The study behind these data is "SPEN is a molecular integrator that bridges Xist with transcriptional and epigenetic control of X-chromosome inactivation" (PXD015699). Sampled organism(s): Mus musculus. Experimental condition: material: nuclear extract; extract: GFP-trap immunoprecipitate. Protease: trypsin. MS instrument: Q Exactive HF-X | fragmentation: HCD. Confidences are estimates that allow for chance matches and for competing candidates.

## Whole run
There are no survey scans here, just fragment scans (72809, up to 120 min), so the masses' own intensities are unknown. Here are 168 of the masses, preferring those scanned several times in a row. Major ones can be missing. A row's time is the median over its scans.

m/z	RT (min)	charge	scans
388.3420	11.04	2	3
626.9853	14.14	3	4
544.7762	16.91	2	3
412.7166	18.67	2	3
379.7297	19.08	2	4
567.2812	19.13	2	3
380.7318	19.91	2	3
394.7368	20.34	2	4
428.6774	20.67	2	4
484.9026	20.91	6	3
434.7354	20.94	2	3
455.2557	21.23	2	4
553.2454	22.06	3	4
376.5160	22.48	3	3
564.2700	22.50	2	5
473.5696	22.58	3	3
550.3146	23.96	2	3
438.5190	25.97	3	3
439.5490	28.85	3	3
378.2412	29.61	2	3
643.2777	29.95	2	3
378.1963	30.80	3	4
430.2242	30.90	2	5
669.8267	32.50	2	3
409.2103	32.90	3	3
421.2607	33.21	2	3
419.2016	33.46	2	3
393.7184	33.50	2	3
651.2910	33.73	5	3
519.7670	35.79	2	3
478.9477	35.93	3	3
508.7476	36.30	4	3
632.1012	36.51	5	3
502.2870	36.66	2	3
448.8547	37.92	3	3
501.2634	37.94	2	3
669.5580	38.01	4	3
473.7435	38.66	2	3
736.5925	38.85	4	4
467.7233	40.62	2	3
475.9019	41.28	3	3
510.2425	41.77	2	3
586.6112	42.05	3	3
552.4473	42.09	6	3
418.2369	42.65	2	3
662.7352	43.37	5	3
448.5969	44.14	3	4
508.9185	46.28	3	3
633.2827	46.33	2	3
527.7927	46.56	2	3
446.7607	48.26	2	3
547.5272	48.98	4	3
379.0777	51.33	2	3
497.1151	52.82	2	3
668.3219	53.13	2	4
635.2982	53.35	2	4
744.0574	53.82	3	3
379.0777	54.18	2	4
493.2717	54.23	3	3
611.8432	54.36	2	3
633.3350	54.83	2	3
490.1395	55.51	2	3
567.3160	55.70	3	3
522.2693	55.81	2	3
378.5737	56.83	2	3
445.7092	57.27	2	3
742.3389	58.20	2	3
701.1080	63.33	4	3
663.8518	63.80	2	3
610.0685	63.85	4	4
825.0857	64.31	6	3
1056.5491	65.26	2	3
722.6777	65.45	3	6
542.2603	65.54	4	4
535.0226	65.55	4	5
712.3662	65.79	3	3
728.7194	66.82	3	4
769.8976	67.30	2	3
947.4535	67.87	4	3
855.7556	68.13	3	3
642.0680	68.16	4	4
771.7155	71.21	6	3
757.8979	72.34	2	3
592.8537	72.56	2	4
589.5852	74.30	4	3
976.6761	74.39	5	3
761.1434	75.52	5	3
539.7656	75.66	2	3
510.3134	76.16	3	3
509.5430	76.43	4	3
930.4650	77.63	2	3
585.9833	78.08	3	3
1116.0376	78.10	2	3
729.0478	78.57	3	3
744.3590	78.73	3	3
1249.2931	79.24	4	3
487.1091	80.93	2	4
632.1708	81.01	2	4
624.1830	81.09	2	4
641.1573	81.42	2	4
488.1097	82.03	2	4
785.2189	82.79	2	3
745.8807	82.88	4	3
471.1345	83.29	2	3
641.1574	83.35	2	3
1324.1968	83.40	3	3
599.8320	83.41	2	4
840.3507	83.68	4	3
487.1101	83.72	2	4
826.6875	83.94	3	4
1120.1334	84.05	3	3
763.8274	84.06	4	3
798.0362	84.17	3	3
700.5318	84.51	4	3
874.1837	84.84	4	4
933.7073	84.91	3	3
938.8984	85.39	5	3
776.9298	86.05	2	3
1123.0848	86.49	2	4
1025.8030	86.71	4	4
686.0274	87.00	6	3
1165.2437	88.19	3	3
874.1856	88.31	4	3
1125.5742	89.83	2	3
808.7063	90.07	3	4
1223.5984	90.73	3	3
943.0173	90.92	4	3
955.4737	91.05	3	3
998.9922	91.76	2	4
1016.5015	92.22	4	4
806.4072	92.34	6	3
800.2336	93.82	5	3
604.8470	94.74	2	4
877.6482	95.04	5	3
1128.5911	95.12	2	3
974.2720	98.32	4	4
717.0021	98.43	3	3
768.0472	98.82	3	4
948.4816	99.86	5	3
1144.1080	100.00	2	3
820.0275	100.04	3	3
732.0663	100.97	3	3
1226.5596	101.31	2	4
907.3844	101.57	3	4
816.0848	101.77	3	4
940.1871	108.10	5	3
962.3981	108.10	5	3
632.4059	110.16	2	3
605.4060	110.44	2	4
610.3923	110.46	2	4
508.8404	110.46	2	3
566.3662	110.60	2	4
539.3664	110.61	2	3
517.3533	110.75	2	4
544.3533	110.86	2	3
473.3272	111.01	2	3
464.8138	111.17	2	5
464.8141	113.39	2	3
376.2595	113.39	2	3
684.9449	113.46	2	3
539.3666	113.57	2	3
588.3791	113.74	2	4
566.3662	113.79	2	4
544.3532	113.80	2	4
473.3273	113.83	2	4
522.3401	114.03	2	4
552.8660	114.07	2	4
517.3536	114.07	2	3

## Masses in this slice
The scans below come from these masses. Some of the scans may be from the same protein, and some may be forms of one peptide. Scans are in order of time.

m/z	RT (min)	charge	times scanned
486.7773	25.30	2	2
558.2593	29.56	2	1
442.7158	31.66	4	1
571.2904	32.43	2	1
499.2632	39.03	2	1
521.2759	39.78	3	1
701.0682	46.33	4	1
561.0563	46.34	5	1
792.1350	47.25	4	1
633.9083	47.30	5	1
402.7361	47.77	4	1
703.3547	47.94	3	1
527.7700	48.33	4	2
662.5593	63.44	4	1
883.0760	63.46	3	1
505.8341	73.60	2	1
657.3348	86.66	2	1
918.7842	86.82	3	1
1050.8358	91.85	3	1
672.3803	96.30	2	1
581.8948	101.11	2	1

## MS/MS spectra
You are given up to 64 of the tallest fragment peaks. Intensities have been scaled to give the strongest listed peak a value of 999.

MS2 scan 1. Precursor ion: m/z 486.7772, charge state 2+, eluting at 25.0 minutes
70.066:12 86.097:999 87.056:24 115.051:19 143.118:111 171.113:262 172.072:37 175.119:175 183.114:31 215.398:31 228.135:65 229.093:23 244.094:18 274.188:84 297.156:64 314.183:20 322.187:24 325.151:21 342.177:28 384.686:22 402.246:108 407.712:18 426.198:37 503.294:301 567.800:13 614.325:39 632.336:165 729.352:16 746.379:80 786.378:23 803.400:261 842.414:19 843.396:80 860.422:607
Peak identities: 86.097 [imm(L/I)] | 87.056 [a1] | 175.119 [y1] | 228.135 [b2] | 402.246 [y3] | 503.294 [y4] | 614.325 [y5-H2O] | 632.336 [y5]
Top candidate: NLLETNLR
ID confidence: 90%
Next best: LLNEAGSLR (10%)
The evidence is split between these peptides.

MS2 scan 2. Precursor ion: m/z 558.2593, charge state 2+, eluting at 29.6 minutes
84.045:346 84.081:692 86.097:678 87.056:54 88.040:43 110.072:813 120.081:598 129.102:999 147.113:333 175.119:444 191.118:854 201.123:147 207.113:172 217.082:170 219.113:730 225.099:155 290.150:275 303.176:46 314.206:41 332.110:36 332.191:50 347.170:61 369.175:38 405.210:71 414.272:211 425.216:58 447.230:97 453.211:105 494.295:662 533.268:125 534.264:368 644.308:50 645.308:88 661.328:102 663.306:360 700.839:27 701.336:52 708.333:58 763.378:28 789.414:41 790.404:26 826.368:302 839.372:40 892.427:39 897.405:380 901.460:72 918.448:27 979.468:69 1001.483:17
Peak identities: 84.045 [imm(E-H2O)] | 120.081 [imm(F)] | 175.119 [y1] | 191.118 [a2] | 217.082 [int ES] | 219.113 [b2] | 290.150 [b3] | 303.176 [y2] | 425.216 [a4] | 447.230 [y4] | 453.211 [b4] | 534.264 [y5] | 663.306 [y6] | 826.368 [y7] | 897.405 [y8]
Top candidate: AFAYESGSQR
ID confidence: 99%

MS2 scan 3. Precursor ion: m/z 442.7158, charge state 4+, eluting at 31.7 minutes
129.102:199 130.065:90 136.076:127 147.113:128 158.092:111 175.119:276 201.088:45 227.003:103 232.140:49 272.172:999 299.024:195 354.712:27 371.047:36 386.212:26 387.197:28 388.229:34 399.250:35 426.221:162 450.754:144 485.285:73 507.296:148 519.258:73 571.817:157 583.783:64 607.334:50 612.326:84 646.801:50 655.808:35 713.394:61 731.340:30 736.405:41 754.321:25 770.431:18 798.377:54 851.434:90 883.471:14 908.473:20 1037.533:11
Peak identities: 158.092 [y1-NH3] | 175.119 [y1] | 272.172 [y2] | 387.197 [y3] | 426.221 [b7²⁺] | 519.258 [b8²⁺] | 583.783 [b9²⁺] | 646.801 [b11-H2O²⁺] | 655.808 [b11²⁺] | 731.340 [y7] | 736.405 [b6] | 851.434 [b7]
Top candidate: LVRETHDWESGADPR
ID confidence: 99%

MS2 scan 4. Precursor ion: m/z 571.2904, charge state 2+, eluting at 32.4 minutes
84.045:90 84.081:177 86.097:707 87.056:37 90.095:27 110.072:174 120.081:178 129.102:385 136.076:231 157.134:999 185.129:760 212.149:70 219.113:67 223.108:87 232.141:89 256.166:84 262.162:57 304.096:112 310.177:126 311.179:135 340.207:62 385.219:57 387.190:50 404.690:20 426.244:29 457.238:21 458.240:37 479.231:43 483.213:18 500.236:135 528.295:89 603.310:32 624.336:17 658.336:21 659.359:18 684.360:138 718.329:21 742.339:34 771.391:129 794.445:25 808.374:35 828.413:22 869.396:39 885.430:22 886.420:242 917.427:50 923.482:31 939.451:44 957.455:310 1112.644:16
Peak identities: 84.045 [imm(E-H2O)] | 86.097 [imm(L/I)] | 185.129 [y1] | 256.166 [y2] | 483.213 [y4-NH3] | 500.236 [y4] | 624.336 [b6-H2O] | 684.360 [y6] | 771.391 [b7] | 869.396 [b8-NH3] | 886.420 [b8] | 939.451 [b9-H2O] | 957.455 [b9]
Top candidate: QLESAIEDAR[Label:13C(6)15N(4)]
ID confidence: 95%

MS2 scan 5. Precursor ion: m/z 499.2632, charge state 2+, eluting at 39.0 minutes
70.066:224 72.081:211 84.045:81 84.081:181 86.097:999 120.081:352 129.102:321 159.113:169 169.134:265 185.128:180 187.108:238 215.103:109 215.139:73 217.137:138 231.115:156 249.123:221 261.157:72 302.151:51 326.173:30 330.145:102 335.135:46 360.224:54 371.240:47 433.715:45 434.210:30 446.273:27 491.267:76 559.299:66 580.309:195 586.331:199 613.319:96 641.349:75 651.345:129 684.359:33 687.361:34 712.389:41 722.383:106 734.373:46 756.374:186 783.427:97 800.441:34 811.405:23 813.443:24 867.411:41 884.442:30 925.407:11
Peak identities: -
Top candidate: none found

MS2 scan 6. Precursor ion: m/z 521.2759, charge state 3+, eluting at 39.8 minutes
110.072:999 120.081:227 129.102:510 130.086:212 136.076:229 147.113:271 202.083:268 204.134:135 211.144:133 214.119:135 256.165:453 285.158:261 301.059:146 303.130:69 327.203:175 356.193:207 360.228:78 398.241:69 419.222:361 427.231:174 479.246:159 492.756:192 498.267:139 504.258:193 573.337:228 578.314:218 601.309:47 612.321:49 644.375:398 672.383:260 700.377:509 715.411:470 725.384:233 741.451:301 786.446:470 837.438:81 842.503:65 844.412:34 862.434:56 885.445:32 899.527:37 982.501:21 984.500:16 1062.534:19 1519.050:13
Peak identities: 110.072 [imm(H)] | 120.081 [imm(F)] | 129.102 [y1-H2O] | 130.086 [y1-NH3] | 147.113 [y1] | 419.222 [b7²⁺] | 479.246 [y5] | 492.756 [b8²⁺] | 504.258 [b4] | 578.314 [y6] | 601.309 [b5] | 612.321 [b11-H2O²⁺] | 672.383 [a6] | 700.377 [b6] | 725.384 [y7] | 837.438 [b7] | 862.434 [y8] | 984.500 [b8]
Top candidate: ARFEPVHFVASSSK
ID confidence: 99%
Likely also present: AAIAAAAAAAAAK (2+, m/z 521.31): 256.165 [b3] | 327.203 [b4] | 398.241 [b5] | 573.337 [y7] | 644.375 [y8] | 715.411 [y9] | 786.446 [y10] | 899.527 [y11]

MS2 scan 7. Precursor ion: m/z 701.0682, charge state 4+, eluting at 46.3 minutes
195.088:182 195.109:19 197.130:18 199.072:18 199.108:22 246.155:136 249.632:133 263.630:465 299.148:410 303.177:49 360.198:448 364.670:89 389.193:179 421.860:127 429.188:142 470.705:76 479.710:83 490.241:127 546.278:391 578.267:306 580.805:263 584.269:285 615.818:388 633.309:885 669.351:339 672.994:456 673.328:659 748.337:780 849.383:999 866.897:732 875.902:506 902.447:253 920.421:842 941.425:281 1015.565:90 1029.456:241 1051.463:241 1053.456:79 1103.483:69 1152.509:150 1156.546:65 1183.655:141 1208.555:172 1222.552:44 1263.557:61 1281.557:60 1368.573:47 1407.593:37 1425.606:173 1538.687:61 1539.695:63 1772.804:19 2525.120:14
Peak identities: 195.088 [b2] | 263.630 [b5²⁺] | 299.148 [b6²⁺] | 303.177 [y2] | 360.198 [y3] | 364.670 [b7²⁺] | 389.193 [b4] | 421.860 [b12³⁺] | 429.188 [b8²⁺] | 470.705 [b9-H2O²⁺] | 479.710 [b9²⁺] | 546.278 [y4] | 584.269 [b17³⁺] | 633.309 [y5] | 748.337 [y6] | 849.383 [y7] | 866.897 [b17-H2O²⁺] | 875.902 [b17²⁺] | 920.421 [y8] | 941.425 [b18²⁺] | 1029.456 [b10] | 1051.463 [y9] | 1152.509 [y10] | 1263.557 [b12] | 1281.557 [y11] | 1368.573 [y12] | 1407.593 [y13-H2O] | 1425.606 [y13] | 1538.687 [y14] | 1539.695 [y14 iso1] | 1772.804 [y16]
Top candidate: HGPPHAMETAPHLGSETMATDSWGQR
ID confidence: 99%

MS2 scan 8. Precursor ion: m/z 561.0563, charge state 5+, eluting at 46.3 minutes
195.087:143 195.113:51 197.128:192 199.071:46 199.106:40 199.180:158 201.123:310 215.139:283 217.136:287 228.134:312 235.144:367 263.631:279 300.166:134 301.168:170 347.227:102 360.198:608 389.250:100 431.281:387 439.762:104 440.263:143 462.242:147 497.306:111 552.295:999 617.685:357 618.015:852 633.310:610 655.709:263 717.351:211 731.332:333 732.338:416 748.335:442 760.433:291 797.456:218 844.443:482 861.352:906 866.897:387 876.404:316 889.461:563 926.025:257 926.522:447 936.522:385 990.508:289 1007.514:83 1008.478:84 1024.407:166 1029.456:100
Same neutral mass as scan 7, at another charge and at about the same time. Recurring here: that scan's b2, b5²⁺, b10, y3, y5 and y6.
Peak identities: 195.087 [b2] | 263.631 [b5²⁺] | 360.198 [y3] | 633.310 [y5] | 748.335 [y6] | 866.897 [b17-H2O²⁺] | 1029.456 [b10]
Top candidate: HGPPHAMETAPHLGSETMATDSWGQR
ID confidence: 90%

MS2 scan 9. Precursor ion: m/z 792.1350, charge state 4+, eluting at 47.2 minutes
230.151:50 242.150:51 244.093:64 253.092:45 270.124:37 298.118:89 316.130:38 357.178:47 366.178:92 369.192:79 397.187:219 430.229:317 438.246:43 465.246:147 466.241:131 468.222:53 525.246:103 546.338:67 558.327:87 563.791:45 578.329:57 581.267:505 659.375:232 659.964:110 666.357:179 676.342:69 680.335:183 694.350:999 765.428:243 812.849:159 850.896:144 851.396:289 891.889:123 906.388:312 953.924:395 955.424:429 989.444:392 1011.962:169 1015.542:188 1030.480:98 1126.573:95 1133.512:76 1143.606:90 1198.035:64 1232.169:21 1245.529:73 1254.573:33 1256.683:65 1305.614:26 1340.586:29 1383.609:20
Peak identities: 357.178 [int LQD] | 430.229 [y4] | 558.327 [y5] | 563.791 [y10-NH3²⁺] | 659.375 [y6] | 812.849 [b16²⁺] | 955.424 [b18²⁺] | 1011.962 [b19²⁺] | 1015.542 [y9] | 1126.573 [y10-NH3] | 1133.512 [b21²⁺] | 1143.606 [y10] | 1245.529 [b12] | 1256.683 [y11]
Top candidate: VDGSQGDRGQMNHNGAWVLQDQLTKPEGK
ID confidence: 90%

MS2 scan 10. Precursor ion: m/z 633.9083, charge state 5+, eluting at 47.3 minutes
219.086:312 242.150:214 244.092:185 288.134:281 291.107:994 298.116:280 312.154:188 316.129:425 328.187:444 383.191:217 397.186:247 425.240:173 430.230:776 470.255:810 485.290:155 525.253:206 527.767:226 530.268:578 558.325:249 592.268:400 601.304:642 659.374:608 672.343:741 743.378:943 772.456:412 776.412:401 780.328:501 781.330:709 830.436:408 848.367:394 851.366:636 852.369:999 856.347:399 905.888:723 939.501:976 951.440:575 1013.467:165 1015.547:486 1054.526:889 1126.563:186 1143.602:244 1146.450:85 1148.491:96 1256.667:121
The same neutral mass as scan 9, in a different charge state and at about the same time. Recurring here: that scan's y4, y5, y6, y9 and y10.
Peak identities: 430.230 [y4] | 558.325 [y5] | 659.374 [y6] | 772.456 [y7] | 905.888 [b17²⁺] | 1015.547 [y9] | 1143.602 [y10]
Top candidate: VDGSQGDRGQMNHNGAWVLQDQLTKPEGK
ID confidence: 90%
Likely also present: LVDPVAAAGGPGSR (2+, m/z 633.84): 328.187 [b3] | 425.240 [b4] | 530.268 [y6] | 601.304 [y7] | 672.343 [y8] | 743.378 [y9] | 939.501 [y11] | 1054.526 [y12]

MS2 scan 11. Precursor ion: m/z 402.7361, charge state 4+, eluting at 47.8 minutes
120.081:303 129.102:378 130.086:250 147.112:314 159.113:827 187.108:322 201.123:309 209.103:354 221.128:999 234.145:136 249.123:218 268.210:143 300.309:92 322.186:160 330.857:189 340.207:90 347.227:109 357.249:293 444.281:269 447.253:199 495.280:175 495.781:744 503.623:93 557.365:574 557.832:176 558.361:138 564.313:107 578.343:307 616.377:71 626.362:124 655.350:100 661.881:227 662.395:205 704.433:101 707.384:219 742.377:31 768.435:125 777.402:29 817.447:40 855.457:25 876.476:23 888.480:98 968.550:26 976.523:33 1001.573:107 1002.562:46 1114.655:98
Peak identities: 129.102 [y1-H2O] | 130.086 [y1-NH3] | 147.112 [y1] | 159.113 [a2] | 187.108 [b2] | 234.145 [y2] | 322.186 [int AHL] | 340.207 [b10³⁺] | 347.227 [y3] | 503.623 [y14³⁺] | 557.832 [y10²⁺] | 626.362 [y11²⁺] | 661.881 [y12²⁺] | 817.447 [y7] | 888.480 [y8] | 1001.573 [y9] | 1114.655 [y10]
Top candidate: VSVAHLLAARQDLSK
ID confidence: 99%

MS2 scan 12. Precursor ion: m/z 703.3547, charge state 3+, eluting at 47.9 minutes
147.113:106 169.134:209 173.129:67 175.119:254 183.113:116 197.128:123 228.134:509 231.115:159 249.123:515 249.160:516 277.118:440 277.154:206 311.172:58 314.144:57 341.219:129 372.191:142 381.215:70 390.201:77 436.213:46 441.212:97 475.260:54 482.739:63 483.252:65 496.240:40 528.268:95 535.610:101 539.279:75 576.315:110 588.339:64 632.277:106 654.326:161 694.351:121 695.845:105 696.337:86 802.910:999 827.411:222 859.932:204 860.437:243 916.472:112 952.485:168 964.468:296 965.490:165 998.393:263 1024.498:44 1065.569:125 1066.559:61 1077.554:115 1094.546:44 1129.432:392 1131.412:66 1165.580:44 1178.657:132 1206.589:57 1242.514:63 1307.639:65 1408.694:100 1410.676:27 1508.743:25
Peak identities: 169.134 [int PV-CO] | 175.119 [y1] | 197.128 [int PV] | 228.134 [int LN] | 249.123 [a2] | 277.118 [b2] | 311.172 [int NPV] | 372.191 [b3-H2O] | 390.201 [b3] | 475.260 [y4] | 482.739 [y8²⁺] | 528.268 [int PVTTE] | 539.279 [y9²⁺] | 576.315 [y5] | 654.326 [y11²⁺] | 695.845 [y12-H2O²⁺] | 696.337 [y6-NH3] | 802.910 [y14²⁺] | 827.411 [y7] | 859.932 [y15²⁺] | 860.437 [y15²⁺ iso1] | 916.472 [y16²⁺] | 964.468 [y8] | 1077.554 [y9] | 1206.589 [y10] | 1307.639 [y11] | 1408.694 [y12]
Top candidate: EFLNPVTTEIHNHTTAQR
ID confidence: 99%

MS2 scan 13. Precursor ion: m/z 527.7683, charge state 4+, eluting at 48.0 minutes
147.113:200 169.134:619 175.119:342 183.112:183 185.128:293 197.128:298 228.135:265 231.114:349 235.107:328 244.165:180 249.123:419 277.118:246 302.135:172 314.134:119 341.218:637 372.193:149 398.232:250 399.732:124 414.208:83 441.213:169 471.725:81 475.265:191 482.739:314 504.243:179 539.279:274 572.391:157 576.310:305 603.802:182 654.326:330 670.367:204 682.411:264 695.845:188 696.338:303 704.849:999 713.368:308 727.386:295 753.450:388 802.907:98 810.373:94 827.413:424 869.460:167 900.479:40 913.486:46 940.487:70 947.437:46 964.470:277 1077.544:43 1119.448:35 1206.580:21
The same neutral mass as scan 12, at another charge and at about the same time. Recurring here: scan 12's y5, y7, y8, y8²⁺, y9, y9²⁺, y11²⁺ and y14²⁺.
Peak identities: 169.134 [int PV-CO] | 175.119 [y1] | 197.128 [int PV] | 228.135 [int LN] | 249.123 [a2] | 277.118 [b2] | 372.193 [b3-H2O] | 414.208 [y7²⁺] | 475.265 [y4] | 482.739 [y8²⁺] | 504.243 [b4] | 539.279 [y9²⁺] | 576.310 [y5] | 603.802 [y10²⁺] | 654.326 [y11²⁺] | 695.845 [y12-H2O²⁺] | 696.338 [y6-NH3] | 704.849 [y12²⁺] | 713.368 [y6] | 802.907 [y14²⁺] | 827.413 [y7] | 947.437 [y8-NH3] | 964.470 [y8] | 1077.544 [y9]
Top candidate: EFLNPVTTEIHNHTTAQR
ID confidence: 99%

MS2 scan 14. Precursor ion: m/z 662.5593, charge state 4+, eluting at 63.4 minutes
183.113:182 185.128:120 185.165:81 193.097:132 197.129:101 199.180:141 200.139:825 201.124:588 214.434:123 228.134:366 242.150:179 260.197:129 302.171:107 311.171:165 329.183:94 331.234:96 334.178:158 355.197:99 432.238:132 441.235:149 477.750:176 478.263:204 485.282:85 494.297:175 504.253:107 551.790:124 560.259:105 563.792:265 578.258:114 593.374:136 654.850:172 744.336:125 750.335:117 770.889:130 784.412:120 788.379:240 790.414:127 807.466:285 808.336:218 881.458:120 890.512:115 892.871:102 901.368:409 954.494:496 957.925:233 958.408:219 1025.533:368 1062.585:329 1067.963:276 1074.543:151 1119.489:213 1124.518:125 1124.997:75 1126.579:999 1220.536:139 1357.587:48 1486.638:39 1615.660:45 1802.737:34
Peak identities: 200.139 [a2] | 228.134 [b2] | 242.150 [int AIG] | 311.171 [b3-H2O] | 329.183 [b3] | 334.178 [int IGY] | 504.253 [y4] | 788.379 [y6] | 808.336 [y13²⁺] | 892.871 [y14-NH3²⁺] | 901.368 [y14²⁺] | 957.925 [y15²⁺] | 1067.963 [y17²⁺] | 1119.489 [y9] | 1124.518 [y18²⁺] | 1220.536 [y10] | 1357.587 [y11] | 1486.638 [y12] | 1615.660 [y13]
Top candidate: NLTAIGYIWEEHTSEDHFQNSR
ID confidence: 99%

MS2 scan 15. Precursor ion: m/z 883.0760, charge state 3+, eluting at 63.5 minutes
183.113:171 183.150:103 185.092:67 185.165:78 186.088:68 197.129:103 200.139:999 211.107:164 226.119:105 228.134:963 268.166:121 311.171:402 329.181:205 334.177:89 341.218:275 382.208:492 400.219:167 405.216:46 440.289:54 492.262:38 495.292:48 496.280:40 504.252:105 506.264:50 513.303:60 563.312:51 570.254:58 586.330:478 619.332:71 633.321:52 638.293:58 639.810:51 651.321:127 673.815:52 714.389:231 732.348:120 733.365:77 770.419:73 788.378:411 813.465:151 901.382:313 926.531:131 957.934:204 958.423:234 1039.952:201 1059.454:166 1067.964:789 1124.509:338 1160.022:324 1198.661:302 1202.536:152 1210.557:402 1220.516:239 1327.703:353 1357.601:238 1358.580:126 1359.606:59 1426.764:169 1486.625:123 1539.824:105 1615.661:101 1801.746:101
Same neutral mass as scan 14, in a different charge state and at about the same time. Shared peaks include scan 14's y10, y11, y12, y13, y14²⁺, y15²⁺, y17²⁺ and y18²⁺.
Peak identities: 200.139 [a2] | 211.107 [b2-NH3] | 228.134 [b2] | 311.171 [b3-H2O] | 329.181 [b3] | 334.177 [int IGY] | 382.208 [b4-H2O] | 400.219 [b4] | 405.216 [int AIGY] | 495.292 [b5-H2O] | 496.280 [b5-NH3] | 504.252 [y4] | 513.303 [b5] | 651.321 [y5] | 788.378 [y6] | 901.382 [y14²⁺] | 957.934 [y15²⁺] | 1059.454 [y17-NH3²⁺] | 1067.964 [y17²⁺] | 1124.509 [y18²⁺] | 1160.022 [y19²⁺] | 1210.557 [y20²⁺] | 1220.516 [y10] | 1357.601 [y11] | 1486.625 [y12] | 1615.661 [y13] | 1801.746 [y14]
Top candidate: NLTAIGYIWEEHTSEDHFQNSR
ID confidence: 99%

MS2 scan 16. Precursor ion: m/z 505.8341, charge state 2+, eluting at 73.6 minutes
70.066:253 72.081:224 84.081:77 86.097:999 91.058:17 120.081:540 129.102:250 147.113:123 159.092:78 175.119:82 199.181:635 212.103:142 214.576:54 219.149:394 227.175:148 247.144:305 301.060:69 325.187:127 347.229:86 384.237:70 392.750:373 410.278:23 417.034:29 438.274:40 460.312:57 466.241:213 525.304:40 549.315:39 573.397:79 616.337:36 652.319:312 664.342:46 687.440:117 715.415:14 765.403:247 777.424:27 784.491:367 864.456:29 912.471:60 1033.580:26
Peak identities: 70.066 [imm(P)] | 84.081 [imm(K-NH3)] | 86.097 [imm(L/I)] | 129.102 [y1-H2O] | 147.113 [y1] | 199.181 [a2] | 212.103 [int PN] | 227.175 [b2] | 325.187 [int LPN] | 347.229 [y3] | 384.237 [y7-NH3²⁺] | 392.750 [y7²⁺] | 410.278 [a4] | 438.274 [b4] | 460.312 [y4] | 525.304 [int PNLLS] | 573.397 [y5] | 687.440 [y6] | 784.491 [y7]
Top candidate: LLPNLLSLK
ID confidence: 99%
Likely also present: VFLWGSFR (2+, m/z 506.27): 175.119 [y1] | 247.144 [b2] | 466.241 [y4] | 652.319 [y5] | 765.403 [y6] | 912.471 [y7]

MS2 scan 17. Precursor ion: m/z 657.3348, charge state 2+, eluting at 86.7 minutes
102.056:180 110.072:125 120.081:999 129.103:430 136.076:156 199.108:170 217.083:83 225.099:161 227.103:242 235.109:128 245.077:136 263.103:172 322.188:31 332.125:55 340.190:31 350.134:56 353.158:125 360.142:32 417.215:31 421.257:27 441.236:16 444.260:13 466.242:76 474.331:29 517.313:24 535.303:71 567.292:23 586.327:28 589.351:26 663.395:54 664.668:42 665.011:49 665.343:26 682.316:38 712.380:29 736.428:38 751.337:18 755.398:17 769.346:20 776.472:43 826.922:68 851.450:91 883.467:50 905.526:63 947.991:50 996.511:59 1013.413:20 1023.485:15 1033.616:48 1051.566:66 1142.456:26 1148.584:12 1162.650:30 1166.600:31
Peak identities: 120.081 [imm(F)] | 129.103 [y1-H2O] | 235.109 [a2] | 263.103 [b2] | 332.125 [b3-H2O] | 350.134 [b3] | 474.331 [y4] | 589.351 [y5] | 736.428 [y6] | 851.450 [y7] | 1051.566 [y9] | 1148.584 [y10-H2O] | 1166.600 [y10]
Top candidate: FDSLDFDTLLK
ID confidence: 99%

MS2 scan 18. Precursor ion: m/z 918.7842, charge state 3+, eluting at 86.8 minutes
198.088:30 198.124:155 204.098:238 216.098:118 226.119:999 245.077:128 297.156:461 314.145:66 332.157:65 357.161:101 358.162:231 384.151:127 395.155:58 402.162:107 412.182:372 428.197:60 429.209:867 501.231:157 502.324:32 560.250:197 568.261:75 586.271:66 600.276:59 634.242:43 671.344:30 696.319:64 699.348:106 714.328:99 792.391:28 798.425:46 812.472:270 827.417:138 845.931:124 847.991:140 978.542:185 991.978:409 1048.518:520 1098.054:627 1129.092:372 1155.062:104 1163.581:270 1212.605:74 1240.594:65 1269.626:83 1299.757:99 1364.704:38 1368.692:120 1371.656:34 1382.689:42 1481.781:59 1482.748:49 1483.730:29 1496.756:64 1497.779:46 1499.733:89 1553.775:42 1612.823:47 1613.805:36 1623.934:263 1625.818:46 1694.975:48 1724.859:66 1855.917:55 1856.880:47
Peak identities: 198.124 [int PQ-CO] | 204.098 [y2] | 226.119 [int PQ] | 245.077 [b2] | 297.156 [int PQA] | 314.145 [y3-H2O] | 332.157 [y3] | 357.161 [int MPQ] | 358.162 [b3] | 412.182 [y4-NH3] | 428.197 [int MPQA] | 429.209 [y4] | 560.250 [y5] | 568.261 [b5-H2O] | 586.271 [b5] | 696.319 [b6-H2O] | 699.348 [b12²⁺] | 714.328 [b6] | 827.417 [b7] | 845.931 [b15²⁺] | 991.978 [b17²⁺] | 1048.518 [b18²⁺] | 1098.054 [b19²⁺] | 1155.062 [b20-NH3²⁺] | 1163.581 [b20²⁺] | 1212.605 [b10] | 1240.594 [y11-H2O] | 1269.626 [b11] | 1496.756 [b13] | 1553.775 [b14]
Top candidate: EDLLDQLKQEGQVGHYELVMPQAN
ID confidence: 99%

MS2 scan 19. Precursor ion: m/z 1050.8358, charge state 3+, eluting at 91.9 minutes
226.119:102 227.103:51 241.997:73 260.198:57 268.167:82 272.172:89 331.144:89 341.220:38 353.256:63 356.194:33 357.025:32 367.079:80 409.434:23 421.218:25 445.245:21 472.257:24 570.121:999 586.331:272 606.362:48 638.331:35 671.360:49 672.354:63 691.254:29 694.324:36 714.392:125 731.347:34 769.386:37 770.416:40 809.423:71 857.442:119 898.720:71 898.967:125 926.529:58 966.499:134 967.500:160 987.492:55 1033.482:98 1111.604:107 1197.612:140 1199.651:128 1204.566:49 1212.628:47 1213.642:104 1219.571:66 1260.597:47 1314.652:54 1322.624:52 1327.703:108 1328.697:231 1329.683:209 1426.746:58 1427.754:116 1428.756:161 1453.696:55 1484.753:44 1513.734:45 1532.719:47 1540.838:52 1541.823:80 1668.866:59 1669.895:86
Peak identities: -
Top candidate: unassigned

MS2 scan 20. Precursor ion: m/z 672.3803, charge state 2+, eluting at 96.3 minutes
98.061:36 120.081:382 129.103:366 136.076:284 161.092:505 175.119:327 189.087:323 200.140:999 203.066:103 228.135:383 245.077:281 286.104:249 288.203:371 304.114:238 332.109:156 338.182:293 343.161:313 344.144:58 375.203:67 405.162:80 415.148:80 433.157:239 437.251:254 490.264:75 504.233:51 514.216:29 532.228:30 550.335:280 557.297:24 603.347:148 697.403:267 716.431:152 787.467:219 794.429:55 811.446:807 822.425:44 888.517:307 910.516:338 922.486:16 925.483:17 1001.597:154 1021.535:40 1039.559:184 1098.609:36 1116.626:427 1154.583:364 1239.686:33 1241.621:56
Peak identities: 175.119 [y1] | 200.140 [a2] | 228.135 [b2] | 288.203 [y2] | 343.161 [b3] | 490.264 [y4] | 557.297 [b5] | 603.347 [y5] | 716.431 [y6] | 787.467 [y7] | 888.517 [y8] | 1001.597 [y9] | 1098.609 [y10-H2O] | 1116.626 [y10]
Top candidate: NIDLTAIISDLR
ID confidence: 99%

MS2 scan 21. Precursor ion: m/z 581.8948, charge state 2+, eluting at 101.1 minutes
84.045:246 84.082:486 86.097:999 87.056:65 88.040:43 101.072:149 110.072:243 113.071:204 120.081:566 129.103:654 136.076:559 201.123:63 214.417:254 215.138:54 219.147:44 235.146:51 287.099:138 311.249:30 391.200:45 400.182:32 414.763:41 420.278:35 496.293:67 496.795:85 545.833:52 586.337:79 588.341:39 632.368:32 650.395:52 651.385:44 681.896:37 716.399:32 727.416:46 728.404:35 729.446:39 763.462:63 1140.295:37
Peak identities: -
Top candidate: no peptide assigned

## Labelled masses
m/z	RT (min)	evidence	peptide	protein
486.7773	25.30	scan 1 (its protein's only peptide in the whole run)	NLLETNLR	Dnah14 (rests on one peptide)
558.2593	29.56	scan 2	AFAYESGSQR	Predicted gene 14444 (A2ARW3)
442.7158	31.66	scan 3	LVRETHDWESGADPR	Zfp646
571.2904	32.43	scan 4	QLESAIEDAR[Label:13C(6)15N(4)]	Odf2
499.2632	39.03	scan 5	no label	-
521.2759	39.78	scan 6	ARFEPVHFVASSSK	Nkrf
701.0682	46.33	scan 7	HGPPHAMETAPHLGSETMATDSWGQR	Zfp646
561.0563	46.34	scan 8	HGPPHAMETAPHLGSETMATDSWGQR	Zfp646
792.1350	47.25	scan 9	VDGSQGDRGQMNHNGAWVLQDQLTKPEGK	Zfp646
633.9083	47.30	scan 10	VDGSQGDRGQMNHNGAWVLQDQLTKPEGK	Zfp646
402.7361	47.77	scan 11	VSVAHLLAARQDLSK	Fam98a
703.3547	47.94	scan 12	EFLNPVTTEIHNHTTAQR	Zfp646
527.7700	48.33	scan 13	EFLNPVTTEIHNHTTAQR	Zfp646
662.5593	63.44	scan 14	NLTAIGYIWEEHTSEDHFQNSR	Predicted gene 14444 (A2ARW3)
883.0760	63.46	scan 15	NLTAIGYIWEEHTSEDHFQNSR	Predicted gene 14444 (A2ARW3)
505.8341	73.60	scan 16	LLPNLLSLK	Zfp646
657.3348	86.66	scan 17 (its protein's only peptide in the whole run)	FDSLDFDTLLK	Pprc1 (rests on one peptide)
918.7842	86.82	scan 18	EDLLDQLKQEGQVGHYELVMPQAN	Nkrf
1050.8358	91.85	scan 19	no label	-
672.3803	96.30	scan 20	NIDLTAIISDLR	Odf2
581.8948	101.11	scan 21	no label	-

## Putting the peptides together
- Scans 2, 14 and 15: 2 peptides of Predicted gene 14444 (Gm14444, A2ARW3). These scans cover residues 39-60 and 83-92 of its 426 residues.
- Scans 3, 7, 8, 9, 10, 12, 13 and 16: 5 peptides of Zinc finger protein 646 (Zfp646, Q6NV66). These scans cover residues 97-122, 135-149, 1428-1456, 1532-1549 and 1675-1683 of its 1788 residues.
- Scans 4 and 20: 2 peptides of Outer dense fiber protein 2 (Odf2, A3KGV1). These scans cover residues 624-635 and 714-723 of its 830 residues.
- Scans 6 and 18: 2 peptides of NF-kappa-B-repressing factor (Nkrf, Q8BY02). These scans cover residues 55-68 and 667-690 of its 690 residues.